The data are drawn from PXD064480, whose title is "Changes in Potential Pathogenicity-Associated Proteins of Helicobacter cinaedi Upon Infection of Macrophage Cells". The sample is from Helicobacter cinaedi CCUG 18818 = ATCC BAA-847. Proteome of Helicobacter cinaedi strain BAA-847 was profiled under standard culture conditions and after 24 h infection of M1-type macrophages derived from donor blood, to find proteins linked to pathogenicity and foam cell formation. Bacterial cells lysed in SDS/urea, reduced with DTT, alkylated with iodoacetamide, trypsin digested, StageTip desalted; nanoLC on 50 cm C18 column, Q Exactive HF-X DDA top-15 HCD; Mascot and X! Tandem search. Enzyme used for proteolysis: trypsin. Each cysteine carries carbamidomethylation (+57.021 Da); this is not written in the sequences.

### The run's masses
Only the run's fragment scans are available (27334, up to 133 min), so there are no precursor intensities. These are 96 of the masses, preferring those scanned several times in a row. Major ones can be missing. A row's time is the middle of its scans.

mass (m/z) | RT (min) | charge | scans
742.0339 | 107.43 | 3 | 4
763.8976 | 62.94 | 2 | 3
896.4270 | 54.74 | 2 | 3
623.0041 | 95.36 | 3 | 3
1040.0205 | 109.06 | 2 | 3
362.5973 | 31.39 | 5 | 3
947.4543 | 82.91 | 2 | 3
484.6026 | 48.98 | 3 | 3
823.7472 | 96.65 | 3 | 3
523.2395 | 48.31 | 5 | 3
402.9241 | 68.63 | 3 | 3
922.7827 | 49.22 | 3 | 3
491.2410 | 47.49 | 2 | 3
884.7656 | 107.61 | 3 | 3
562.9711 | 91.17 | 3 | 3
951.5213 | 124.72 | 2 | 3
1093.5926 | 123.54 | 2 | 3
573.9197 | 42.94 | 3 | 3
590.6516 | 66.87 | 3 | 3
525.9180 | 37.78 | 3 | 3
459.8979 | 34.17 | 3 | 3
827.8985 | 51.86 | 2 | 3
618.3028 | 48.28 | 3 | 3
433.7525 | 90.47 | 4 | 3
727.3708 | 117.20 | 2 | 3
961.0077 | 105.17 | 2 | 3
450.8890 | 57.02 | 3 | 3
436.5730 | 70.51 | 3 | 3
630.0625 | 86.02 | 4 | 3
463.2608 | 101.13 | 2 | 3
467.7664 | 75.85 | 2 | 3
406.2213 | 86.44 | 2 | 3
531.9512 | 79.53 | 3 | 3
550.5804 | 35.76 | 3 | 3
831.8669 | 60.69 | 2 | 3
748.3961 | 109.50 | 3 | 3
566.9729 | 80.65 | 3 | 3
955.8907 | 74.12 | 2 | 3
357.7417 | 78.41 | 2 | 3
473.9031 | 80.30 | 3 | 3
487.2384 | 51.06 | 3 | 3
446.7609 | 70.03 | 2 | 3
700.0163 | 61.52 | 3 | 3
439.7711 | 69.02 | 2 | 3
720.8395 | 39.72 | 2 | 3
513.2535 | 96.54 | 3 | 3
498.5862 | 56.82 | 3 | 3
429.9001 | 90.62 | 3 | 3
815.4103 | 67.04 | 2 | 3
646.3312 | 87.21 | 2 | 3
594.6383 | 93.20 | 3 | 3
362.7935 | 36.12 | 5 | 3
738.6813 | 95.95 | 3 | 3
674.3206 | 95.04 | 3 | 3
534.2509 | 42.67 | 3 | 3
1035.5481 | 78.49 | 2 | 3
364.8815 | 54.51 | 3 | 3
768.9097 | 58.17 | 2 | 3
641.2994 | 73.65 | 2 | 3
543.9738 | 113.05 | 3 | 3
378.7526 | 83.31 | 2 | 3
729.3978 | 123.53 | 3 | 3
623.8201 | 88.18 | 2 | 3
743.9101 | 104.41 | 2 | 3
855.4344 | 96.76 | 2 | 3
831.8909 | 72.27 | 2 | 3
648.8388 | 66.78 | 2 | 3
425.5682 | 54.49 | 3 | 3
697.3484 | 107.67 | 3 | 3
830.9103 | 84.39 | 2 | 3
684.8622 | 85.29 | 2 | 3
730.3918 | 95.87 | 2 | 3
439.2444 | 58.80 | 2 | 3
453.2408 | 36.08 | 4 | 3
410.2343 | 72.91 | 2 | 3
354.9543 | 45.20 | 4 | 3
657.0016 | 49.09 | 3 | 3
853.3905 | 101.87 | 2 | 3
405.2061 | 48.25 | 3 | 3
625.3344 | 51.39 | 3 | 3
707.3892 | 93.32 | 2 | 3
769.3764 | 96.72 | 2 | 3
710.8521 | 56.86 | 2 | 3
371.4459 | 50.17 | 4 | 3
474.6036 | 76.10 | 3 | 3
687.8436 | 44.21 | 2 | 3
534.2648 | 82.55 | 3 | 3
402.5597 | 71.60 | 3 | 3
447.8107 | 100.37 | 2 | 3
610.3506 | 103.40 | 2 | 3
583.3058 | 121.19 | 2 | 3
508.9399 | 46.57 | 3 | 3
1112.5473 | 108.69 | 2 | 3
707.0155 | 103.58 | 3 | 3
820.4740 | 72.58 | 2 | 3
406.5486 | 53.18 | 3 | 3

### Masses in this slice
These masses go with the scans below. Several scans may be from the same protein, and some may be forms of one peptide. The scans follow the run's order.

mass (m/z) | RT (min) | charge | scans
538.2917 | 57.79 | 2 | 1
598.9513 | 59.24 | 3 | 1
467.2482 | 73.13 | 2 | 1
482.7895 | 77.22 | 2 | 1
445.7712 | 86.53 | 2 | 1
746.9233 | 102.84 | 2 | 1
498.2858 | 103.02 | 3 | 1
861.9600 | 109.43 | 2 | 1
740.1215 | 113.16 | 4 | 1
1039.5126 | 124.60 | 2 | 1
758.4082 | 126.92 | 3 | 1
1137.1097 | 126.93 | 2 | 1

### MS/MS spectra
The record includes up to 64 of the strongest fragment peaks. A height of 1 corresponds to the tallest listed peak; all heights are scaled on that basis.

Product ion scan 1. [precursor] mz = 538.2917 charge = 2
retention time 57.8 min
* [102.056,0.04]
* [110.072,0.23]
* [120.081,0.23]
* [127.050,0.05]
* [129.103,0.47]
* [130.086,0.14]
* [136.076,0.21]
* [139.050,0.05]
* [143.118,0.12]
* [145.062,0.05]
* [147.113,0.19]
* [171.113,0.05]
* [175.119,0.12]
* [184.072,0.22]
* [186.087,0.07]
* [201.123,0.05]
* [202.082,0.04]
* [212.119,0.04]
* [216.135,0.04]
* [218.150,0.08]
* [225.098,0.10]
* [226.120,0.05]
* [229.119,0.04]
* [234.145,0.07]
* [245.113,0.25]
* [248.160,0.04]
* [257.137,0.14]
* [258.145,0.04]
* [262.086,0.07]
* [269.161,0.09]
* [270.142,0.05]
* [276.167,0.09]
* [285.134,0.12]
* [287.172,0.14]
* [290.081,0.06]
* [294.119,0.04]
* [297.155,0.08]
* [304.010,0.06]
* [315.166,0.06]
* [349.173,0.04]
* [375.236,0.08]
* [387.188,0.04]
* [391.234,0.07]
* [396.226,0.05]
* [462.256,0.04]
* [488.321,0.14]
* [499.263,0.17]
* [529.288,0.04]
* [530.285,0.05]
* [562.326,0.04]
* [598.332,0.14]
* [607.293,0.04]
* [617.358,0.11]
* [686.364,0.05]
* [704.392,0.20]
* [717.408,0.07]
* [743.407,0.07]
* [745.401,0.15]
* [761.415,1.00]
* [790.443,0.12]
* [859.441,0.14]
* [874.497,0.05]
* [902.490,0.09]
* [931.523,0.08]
Explained peaks: E immonium 102.056 | b2-H2O 127.050 | b2 145.062 | y1 175.119 | b3-H2O 184.072 | b3 202.082 | SGL internal 258.145 | y2 276.167 | a4 287.172 | b4-H2O 297.155 | b4 315.166 | y3 375.236 | LGSE internal 387.188 | y4 488.321 | precursor-H2O^2 529.288 | y5 617.358 | y6 704.392 | y7-H2O 743.407 | y7 761.415 | y8 874.497 | y9 931.523
Best candidate: GSGLGSELVTR (99%)
Protein: Acetyltransferase (HCBAA847_2214, A0AAI8MPK8)

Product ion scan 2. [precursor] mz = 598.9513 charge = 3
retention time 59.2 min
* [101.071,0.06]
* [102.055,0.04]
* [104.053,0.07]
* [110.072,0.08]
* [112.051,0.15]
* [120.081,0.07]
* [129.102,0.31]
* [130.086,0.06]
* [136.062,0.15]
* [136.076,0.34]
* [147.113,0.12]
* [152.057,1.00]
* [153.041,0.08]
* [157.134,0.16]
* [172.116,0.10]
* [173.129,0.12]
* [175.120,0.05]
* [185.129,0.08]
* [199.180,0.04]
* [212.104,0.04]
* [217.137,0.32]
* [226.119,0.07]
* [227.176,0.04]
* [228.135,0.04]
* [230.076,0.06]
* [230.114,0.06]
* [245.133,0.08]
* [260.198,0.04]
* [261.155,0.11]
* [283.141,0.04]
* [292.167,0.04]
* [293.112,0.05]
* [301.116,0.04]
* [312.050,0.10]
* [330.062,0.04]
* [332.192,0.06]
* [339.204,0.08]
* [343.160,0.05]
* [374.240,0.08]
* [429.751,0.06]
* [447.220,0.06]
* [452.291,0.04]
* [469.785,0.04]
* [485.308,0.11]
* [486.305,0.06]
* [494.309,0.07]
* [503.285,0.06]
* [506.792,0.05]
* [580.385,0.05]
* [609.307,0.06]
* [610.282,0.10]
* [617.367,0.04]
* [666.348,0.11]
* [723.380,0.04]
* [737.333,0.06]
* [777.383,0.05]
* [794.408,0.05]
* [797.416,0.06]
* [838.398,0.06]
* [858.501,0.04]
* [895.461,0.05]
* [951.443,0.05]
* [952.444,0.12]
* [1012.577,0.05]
Explained peaks: Q immonium 101.071 | E immonium 102.055 | M immonium 104.053 | y1-H2O 129.102 | y1-NH3 130.086 | Y immonium 136.076 | y1 147.113 | b3^2 212.104 | y2 261.155 | b2 292.167 | y3 374.240 | y4 503.285 | y5 666.348 | b6 737.333 | y6-NH3 777.383 | y6 794.408 | y7 895.461
Best candidate: YKMEQGYTQYEINK (99%)
Protein: Carboxy-S-adenosyl-L-methionine synthase (cmoA, A0AAI8QGZ3)

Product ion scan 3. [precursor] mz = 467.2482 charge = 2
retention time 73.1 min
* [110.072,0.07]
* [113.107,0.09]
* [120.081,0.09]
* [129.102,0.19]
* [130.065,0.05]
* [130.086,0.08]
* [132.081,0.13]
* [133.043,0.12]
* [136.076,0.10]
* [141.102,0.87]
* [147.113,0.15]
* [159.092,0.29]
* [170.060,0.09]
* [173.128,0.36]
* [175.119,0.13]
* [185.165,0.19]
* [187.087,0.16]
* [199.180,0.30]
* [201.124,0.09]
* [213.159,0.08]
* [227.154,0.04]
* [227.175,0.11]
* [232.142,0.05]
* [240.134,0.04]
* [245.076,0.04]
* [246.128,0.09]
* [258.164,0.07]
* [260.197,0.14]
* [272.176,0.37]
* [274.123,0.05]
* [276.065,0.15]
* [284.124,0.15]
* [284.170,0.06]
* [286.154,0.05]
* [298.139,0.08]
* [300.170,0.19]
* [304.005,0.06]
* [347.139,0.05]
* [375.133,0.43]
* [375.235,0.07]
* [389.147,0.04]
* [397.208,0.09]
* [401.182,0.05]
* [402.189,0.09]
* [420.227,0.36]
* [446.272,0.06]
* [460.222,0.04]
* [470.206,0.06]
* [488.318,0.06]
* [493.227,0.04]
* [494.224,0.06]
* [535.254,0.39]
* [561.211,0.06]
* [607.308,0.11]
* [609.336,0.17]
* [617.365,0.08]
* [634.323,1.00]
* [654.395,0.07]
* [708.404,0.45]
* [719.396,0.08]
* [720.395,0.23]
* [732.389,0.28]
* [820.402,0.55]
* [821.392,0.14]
Explained peaks: y1-H2O 129.102 | y1-NH3 130.086 | C(cam) immonium 133.043 | y1 147.113 | W immonium 159.092 | y2 260.197 | a2 272.176 | b2 300.170 | VDC internal 375.133 | DCI internal 389.147 | WVD internal 401.182 | y6-NH3^2 402.189 | y3 420.227 | y4 535.254 | WVDC internal 561.211 | y5 634.323 | y6 820.402
Best candidate: IWVDCIK (99%)
Protein: Acetyltransferase (HCBAA847_2214, A0AAI8MPK8)

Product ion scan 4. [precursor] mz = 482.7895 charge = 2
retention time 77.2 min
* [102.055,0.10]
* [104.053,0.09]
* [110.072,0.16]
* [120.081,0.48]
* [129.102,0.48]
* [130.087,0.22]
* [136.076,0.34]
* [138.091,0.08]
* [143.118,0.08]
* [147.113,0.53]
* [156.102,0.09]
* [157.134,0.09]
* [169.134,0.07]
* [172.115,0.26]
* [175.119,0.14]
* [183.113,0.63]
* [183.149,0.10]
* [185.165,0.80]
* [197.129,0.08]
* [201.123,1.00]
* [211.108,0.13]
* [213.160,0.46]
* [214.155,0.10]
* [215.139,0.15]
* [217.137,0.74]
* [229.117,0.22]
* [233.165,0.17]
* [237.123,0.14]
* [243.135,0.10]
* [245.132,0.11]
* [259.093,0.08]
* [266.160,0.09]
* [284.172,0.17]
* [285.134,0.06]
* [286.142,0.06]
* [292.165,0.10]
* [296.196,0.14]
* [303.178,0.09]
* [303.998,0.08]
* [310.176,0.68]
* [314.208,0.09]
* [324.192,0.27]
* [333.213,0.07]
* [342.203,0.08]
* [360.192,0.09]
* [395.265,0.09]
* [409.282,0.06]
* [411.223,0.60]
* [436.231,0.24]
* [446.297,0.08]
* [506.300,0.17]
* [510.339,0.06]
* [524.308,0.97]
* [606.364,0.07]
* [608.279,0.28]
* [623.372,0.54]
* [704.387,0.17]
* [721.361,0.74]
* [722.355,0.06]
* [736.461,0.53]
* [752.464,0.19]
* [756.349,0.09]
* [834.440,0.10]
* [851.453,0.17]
Explained peaks: a1 102.055 | y1-H2O 129.102 | y1-NH3 130.087 | Y immonium 136.076 | y1 147.113 | VL-CO internal 185.165 | LT-H2O internal 197.129 | a2 201.123 | b2-H2O 211.108 | VL internal 213.160 | LT internal 215.139 | b2 229.117 | y2-H2O 292.165 | y2 310.176 | a3 314.208 | b3-H2O 324.192 | b3 342.203 | y3 411.223 | y4-H2O 506.300 | y4 524.308 | y5 623.372 | y6 736.461
Best candidate: EVLVLTYK (99%)
Protein: Acetyltransferase (HCBAA847_2214, A0AAI8MPK8)
Probable co-eluting peptide: IFEEISVK/2 at m/z 482.77, with y3 333.213 | y4 446.297 | y6 704.387 | y7 851.453

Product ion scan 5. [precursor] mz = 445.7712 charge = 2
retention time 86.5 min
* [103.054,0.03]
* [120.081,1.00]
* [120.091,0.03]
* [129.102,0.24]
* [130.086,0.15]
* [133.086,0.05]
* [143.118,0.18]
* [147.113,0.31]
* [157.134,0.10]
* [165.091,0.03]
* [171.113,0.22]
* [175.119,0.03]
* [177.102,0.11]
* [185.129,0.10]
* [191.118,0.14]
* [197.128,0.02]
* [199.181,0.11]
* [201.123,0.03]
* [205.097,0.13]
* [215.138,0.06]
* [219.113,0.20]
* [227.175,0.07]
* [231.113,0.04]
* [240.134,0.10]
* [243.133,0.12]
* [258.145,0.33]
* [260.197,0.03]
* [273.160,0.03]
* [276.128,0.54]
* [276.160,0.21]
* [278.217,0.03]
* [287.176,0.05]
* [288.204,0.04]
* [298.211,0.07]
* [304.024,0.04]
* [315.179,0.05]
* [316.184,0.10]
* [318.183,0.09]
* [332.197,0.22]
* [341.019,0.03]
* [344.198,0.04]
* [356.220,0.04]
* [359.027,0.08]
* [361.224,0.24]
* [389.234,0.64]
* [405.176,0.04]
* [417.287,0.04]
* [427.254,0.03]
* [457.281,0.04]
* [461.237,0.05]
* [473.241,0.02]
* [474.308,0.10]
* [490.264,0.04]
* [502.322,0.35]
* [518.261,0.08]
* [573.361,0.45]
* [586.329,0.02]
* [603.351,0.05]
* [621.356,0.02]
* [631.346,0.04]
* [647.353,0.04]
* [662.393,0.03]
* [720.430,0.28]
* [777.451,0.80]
Explained peaks: F immonium 120.081 | y1-H2O 129.102 | y1-NH3 130.086 | a2 143.118 | y1 147.113 | AI-CO internal 157.134 | b2 171.113 | GF-CO internal 177.102 | AI internal 185.129 | FA-CO internal 191.118 | II-CO internal 199.181 | GF internal 205.097 | IE-CO internal 215.138 | FA internal 219.113 | II internal 227.175 | IE internal 243.133 | y2-H2O 258.145 | AII internal 298.211 | b3 318.183 | FAI internal 332.197 | IIE internal 356.220 | AIIE internal 427.254 | y4 502.322 | y5 573.361 | y6 720.430 | y7 777.451
Best candidate: LGFAIIEK (99%)
Protein: Acetyltransferase (HCBAA847_2214, A0AAI8MPK8)

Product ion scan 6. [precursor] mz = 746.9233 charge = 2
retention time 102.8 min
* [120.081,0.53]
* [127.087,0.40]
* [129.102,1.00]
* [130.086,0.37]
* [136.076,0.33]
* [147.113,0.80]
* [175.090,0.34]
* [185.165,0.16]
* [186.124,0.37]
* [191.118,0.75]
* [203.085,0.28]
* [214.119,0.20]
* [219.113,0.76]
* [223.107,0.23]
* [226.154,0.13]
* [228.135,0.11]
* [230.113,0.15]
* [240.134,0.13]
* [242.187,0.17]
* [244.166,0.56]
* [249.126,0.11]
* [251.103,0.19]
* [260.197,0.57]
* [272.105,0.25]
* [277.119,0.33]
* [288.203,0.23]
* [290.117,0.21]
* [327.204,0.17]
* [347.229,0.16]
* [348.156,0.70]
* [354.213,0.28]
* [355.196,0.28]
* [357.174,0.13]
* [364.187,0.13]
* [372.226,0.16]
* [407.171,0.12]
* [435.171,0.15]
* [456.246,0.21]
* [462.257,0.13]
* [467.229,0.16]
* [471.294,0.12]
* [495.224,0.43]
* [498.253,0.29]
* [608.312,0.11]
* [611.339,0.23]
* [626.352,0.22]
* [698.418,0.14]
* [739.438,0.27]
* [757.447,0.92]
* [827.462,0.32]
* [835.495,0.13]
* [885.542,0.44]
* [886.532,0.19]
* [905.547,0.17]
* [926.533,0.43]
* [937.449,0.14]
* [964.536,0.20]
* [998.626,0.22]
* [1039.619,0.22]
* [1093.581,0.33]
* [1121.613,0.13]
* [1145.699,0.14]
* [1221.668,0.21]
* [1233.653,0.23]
Explained peaks: F immonium 120.081 | y1-H2O 129.102 | y1-NH3 130.086 | y1 147.113 | a2 191.118 | b2 219.113 | y2-H2O 242.187 | y2 260.197 | KPT internal 327.204 | b3 348.156 | a4 467.229 | b4 495.224 | PTLAD internal 498.253 | b5 608.312 | PTLADI internal 611.339 | y7-H2O 739.438 | y7 757.447 | y8 885.542 | y9 998.626 | y10 1145.699 | b11 1233.653
Best candidate: AFEFIKPTLADIK (99%)
Protein: Acetyltransferase (HCBAA847_2214, A0AAI8MPK8)

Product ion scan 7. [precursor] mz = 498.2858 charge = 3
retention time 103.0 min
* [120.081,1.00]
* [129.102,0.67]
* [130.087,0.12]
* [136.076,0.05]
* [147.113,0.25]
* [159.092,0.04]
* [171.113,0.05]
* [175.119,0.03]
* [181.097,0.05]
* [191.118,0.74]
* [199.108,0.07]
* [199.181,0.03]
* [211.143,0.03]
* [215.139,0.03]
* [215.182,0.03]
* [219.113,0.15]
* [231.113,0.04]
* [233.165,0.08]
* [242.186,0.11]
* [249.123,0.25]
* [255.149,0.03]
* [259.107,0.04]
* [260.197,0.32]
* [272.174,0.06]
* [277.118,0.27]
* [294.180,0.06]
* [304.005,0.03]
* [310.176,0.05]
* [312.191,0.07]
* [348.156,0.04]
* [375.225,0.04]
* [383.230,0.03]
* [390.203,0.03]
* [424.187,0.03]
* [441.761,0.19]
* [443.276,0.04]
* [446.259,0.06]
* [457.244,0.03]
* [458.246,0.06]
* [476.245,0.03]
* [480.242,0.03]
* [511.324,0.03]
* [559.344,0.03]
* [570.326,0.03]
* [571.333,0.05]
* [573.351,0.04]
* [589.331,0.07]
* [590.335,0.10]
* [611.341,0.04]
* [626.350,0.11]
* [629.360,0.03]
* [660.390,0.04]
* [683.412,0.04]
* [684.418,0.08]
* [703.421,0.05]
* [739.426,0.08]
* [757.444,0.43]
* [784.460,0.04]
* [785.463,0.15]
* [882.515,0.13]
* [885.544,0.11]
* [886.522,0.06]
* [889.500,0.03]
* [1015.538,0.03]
The same neutral mass as scan 6, in a different charge state and at about the same time. Shared peaks include scan 6's b2, b3, y1, y2, y7 and y8.
Explained peaks: F immonium 120.081 | y1-H2O 129.102 | y1-NH3 130.087 | y1 147.113 | PT-CO internal 171.113 | PT-H2O internal 181.097 | a2 191.118 | PT internal 199.108 | TL internal 215.139 | b2 219.113 | y2-H2O 242.186 | FE-CO internal 249.123 | FE-H2O internal 259.107 | y2 260.197 | FE internal 277.118 | b3 348.156 | y3 375.225 | PTLA internal 383.230 | EFI internal 390.203 | FEF internal 424.187 | y8^2 443.276 | y4 446.259 | y5 559.344 | y10^2 573.351 | PTLADI internal 611.341 | y11-NH3^2 629.360 | y6 660.390 | y7-H2O 739.426 | y7 757.444 | y8 885.544
Best candidate: AFEFIKPTLADIK (99%)
Protein: Acetyltransferase (HCBAA847_2214, A0AAI8MPK8)
Probable co-eluting peptide: IPTLIFYK/2 at m/z 497.80, with b2 211.143 | y2 310.176 | b3 312.191 | y3 457.244 | y4 570.326 | y5 683.412 | y6 784.460

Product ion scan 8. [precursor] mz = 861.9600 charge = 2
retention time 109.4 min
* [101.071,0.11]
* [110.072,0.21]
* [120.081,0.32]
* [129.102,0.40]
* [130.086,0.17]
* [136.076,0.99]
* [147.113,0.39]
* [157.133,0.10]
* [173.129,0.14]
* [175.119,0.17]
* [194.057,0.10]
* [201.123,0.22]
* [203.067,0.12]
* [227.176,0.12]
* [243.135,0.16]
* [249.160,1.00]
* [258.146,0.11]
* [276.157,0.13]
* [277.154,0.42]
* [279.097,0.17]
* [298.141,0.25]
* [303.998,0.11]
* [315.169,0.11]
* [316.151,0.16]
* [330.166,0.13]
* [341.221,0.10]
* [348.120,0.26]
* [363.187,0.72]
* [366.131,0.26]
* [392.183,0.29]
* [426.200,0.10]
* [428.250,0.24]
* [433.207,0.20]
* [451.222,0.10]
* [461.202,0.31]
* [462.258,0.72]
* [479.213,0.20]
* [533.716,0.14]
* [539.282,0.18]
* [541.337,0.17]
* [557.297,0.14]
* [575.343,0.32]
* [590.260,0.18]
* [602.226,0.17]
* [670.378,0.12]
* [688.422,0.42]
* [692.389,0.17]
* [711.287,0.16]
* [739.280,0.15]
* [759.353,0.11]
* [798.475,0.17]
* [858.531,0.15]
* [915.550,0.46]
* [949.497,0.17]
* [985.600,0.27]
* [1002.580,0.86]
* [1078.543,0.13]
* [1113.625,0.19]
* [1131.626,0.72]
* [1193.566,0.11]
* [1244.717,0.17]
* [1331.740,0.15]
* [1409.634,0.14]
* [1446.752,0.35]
Explained peaks: y1-H2O 129.102 | y1-NH3 130.086 | Y immonium 136.076 | y1 147.113 | SL-CO internal 173.129 | SL internal 201.123 | DS internal 203.067 | IL internal 227.176 | LE internal 243.135 | a2 249.160 | y2-H2O 258.146 | y2 276.157 | b2 277.154 | YD internal 279.097 | DSL-H2O internal 298.141 | SGGI internal 315.169 | DSL internal 316.151 | SLE internal 330.166 | YDS-H2O internal 348.120 | y3 363.187 | YDS internal 366.131 | b3 392.183 | a4 451.222 | b4-H2O 461.202 | y4 462.258 | b4 479.213 | y5 575.343 | y6 688.422 | y8 858.531 | y9 915.550 | y10 1002.580 | y11-H2O 1113.625 | y11 1131.626 | y12 1244.717 | y13 1331.740 | y14 1446.752
Best candidate: IYDSLESGGILIVSEK (99%)
Protein: Carboxy-S-adenosyl-L-methionine synthase (cmoA, A0AAI8QGZ3)

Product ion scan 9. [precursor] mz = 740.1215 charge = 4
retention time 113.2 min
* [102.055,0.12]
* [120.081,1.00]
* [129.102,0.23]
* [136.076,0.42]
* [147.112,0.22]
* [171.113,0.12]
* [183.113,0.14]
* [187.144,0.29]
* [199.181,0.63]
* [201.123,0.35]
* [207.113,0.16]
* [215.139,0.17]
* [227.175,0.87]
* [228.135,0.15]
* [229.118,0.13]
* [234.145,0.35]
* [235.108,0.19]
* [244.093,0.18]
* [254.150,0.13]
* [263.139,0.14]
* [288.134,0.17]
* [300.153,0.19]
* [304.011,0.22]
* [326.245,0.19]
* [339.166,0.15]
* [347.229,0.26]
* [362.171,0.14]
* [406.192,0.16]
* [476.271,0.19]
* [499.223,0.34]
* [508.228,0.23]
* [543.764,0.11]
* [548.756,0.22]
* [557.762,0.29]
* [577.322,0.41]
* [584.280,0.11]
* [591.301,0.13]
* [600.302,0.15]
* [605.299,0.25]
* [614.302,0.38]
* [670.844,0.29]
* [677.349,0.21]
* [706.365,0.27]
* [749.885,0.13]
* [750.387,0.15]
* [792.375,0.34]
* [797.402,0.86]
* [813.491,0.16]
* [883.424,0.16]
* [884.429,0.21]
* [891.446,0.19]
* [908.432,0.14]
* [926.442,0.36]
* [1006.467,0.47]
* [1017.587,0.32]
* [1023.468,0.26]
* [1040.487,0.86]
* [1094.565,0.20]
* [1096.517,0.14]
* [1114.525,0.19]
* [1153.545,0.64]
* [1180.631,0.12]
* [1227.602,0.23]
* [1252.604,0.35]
Explained peaks: no assignments
Best candidate: no reliable match
Part of the spectrum fits: LLVFDVDGTLSDGK/2 at m/z 739.89, with y1 147.112 | b2 227.175 | b3 326.245 | y4 406.192 | y7 677.349 | y8 792.375 | y9 891.446 | y10 1006.467 | y11 1153.545 | y12 1252.604

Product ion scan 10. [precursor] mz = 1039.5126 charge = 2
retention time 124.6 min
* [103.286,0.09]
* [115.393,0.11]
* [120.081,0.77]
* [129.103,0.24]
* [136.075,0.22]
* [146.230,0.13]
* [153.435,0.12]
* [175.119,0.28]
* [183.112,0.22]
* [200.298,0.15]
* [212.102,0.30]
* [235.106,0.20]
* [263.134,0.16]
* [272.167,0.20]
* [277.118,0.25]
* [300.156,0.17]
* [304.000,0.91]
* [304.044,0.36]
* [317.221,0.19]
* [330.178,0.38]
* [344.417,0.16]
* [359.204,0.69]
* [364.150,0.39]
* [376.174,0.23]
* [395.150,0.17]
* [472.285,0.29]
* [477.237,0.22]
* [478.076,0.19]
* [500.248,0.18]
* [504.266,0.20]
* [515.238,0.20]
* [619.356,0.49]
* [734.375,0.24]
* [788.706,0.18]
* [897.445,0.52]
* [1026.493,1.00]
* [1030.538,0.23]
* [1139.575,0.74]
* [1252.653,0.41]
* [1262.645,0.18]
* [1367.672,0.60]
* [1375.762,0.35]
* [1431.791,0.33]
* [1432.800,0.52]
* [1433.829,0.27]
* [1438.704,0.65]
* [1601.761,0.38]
Explained peaks: F immonium 120.081 | Y immonium 136.075 | y1 175.119 | b2-H2O 183.112 | SF internal 235.106 | FE internal 277.118 | ADL internal 300.156 | b3-H2O 330.178 | y3 359.204 | SFE internal 364.150 | y4 472.285 | b4 477.237 | y5 619.356 | y6 734.375 | y7 897.445 | y8 1026.493 | y9 1139.575 | y10 1252.653 | y11 1367.672 | y12 1438.704 | y13 1601.761
Best candidate: ISFEYADLLEYDFLPSR (99%)
Protein: Carboxy-S-adenosyl-L-methionine synthase (cmoA, A0AAI8QGZ3)

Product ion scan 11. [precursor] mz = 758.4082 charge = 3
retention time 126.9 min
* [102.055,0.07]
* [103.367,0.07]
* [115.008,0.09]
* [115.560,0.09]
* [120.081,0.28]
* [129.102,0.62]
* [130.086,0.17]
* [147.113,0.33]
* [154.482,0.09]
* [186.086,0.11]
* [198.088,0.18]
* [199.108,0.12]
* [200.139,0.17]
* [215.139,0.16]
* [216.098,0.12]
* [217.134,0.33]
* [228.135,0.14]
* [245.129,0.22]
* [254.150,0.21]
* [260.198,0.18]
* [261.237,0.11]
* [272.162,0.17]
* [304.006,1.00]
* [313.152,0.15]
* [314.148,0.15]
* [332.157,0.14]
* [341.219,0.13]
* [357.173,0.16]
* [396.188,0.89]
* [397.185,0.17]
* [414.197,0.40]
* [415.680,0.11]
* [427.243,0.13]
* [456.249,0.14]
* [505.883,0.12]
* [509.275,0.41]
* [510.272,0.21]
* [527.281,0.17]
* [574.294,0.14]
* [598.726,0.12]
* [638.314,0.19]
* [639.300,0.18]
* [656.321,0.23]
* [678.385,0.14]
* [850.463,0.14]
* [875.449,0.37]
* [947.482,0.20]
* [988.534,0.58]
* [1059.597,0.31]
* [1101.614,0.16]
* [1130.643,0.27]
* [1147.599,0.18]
Explained peaks: a1 102.055 | F immonium 120.081 | y1-H2O 129.102 | y1-NH3 130.086 | y1 147.113 | y2 260.198 | y10^2 574.294 | b6-H2O 638.314 | b6-NH3 639.300 | b6 656.321 | y15-NH3^2 850.463 | y8 947.482 | y10 1147.599
Best candidate: EALENVLIPFSLEENMALLK (90%)
Protein: Carboxy-S-adenosyl-L-methionine synthase (cmoA, A0AAI8QGZ3)

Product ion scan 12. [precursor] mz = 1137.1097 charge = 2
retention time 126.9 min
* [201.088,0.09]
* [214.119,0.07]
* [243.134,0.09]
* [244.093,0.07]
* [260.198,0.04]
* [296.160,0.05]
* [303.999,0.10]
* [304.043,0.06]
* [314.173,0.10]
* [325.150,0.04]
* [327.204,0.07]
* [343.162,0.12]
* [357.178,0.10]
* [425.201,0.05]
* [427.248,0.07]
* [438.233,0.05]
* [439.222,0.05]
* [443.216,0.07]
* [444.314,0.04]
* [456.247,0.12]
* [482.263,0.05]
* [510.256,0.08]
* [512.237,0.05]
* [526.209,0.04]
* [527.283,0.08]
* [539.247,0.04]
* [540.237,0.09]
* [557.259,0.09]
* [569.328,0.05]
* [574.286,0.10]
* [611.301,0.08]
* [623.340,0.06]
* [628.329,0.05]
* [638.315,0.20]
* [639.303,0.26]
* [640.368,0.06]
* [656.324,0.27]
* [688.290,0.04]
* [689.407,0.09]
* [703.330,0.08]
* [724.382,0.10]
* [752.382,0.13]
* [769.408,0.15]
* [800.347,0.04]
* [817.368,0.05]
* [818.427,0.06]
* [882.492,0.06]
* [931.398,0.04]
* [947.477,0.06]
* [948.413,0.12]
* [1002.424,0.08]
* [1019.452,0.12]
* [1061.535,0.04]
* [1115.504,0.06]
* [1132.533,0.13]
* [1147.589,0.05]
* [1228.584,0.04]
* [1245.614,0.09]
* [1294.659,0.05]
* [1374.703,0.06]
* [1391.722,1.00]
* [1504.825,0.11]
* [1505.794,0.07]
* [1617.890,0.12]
The same neutral mass as scan 11, at another charge and at about the same time. Shared peaks include scan 11's b6, y2, y8 and y10.
Explained peaks: b2 201.088 | NV internal 214.119 | LE internal 243.134 | EN internal 244.093 | y2 260.198 | b3-H2O 296.160 | b3 314.173 | ENV-H2O internal 325.150 | NVL internal 327.204 | ENV internal 343.162 | LEN internal 357.178 | b4-H2O 425.201 | b4 443.216 | y4 444.314 | LENV internal 456.247 | b5-H2O 539.247 | b5-NH3 540.237 | b5 557.259 | PFSLE internal 574.286 | a6 628.329 | b6-H2O 638.315 | b6-NH3 639.303 | b6 656.324 | y6 689.407 | PFSLEE internal 703.330 | b7-NH3 752.382 | b7 769.408 | b8 882.492 | y8 947.477 | y10 1147.589 | y11 1294.659 | y12-NH3 1374.703 | y12 1391.722 | y13 1504.825 | y14 1617.890
Best candidate: EALENVLIPFSLEENMALLK (99%)
Protein: Carboxy-S-adenosyl-L-methionine synthase (cmoA, A0AAI8QGZ3)

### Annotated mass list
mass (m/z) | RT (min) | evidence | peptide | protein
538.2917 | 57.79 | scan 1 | GSGLGSELVTR | Acetyltransferase (A0AAI8MPK8)
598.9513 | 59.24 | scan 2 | YKMEQGYTQYEINK | cmoA
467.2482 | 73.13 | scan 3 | IWVDCIK | Acetyltransferase (A0AAI8MPK8)
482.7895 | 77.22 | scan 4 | EVLVLTYK | Acetyltransferase (A0AAI8MPK8)
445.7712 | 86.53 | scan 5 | LGFAIIEK | Acetyltransferase (A0AAI8MPK8)
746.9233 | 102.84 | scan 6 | AFEFIKPTLADIK | Acetyltransferase (A0AAI8MPK8)
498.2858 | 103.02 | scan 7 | AFEFIKPTLADIK | Acetyltransferase (A0AAI8MPK8)
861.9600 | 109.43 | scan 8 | IYDSLESGGILIVSEK | cmoA
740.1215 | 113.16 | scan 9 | unlabelled | -
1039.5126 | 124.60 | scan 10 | ISFEYADLLEYDFLPSR | cmoA
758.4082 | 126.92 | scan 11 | EALENVLIPFSLEENMALLK | cmoA
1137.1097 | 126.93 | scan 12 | EALENVLIPFSLEENMALLK | cmoA

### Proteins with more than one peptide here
- Scans 1, 3, 4, 5, 6 and 7: 5 peptides of Acetyltransferase (HCBAA847_2214, A0AAI8MPK8). These scans cover residues 2-14, 82-92, 104-111, 118-125 and 133-139 of its 156 residues.
- Scans 2, 8, 10, 11 and 12: 4 peptides of Carboxy-S-adenosyl-L-methionine synthase (cmoA, A0AAI8QGZ3). These scans cover residues 117-133, 156-171, 190-203 and 206-225 of its 248 residues.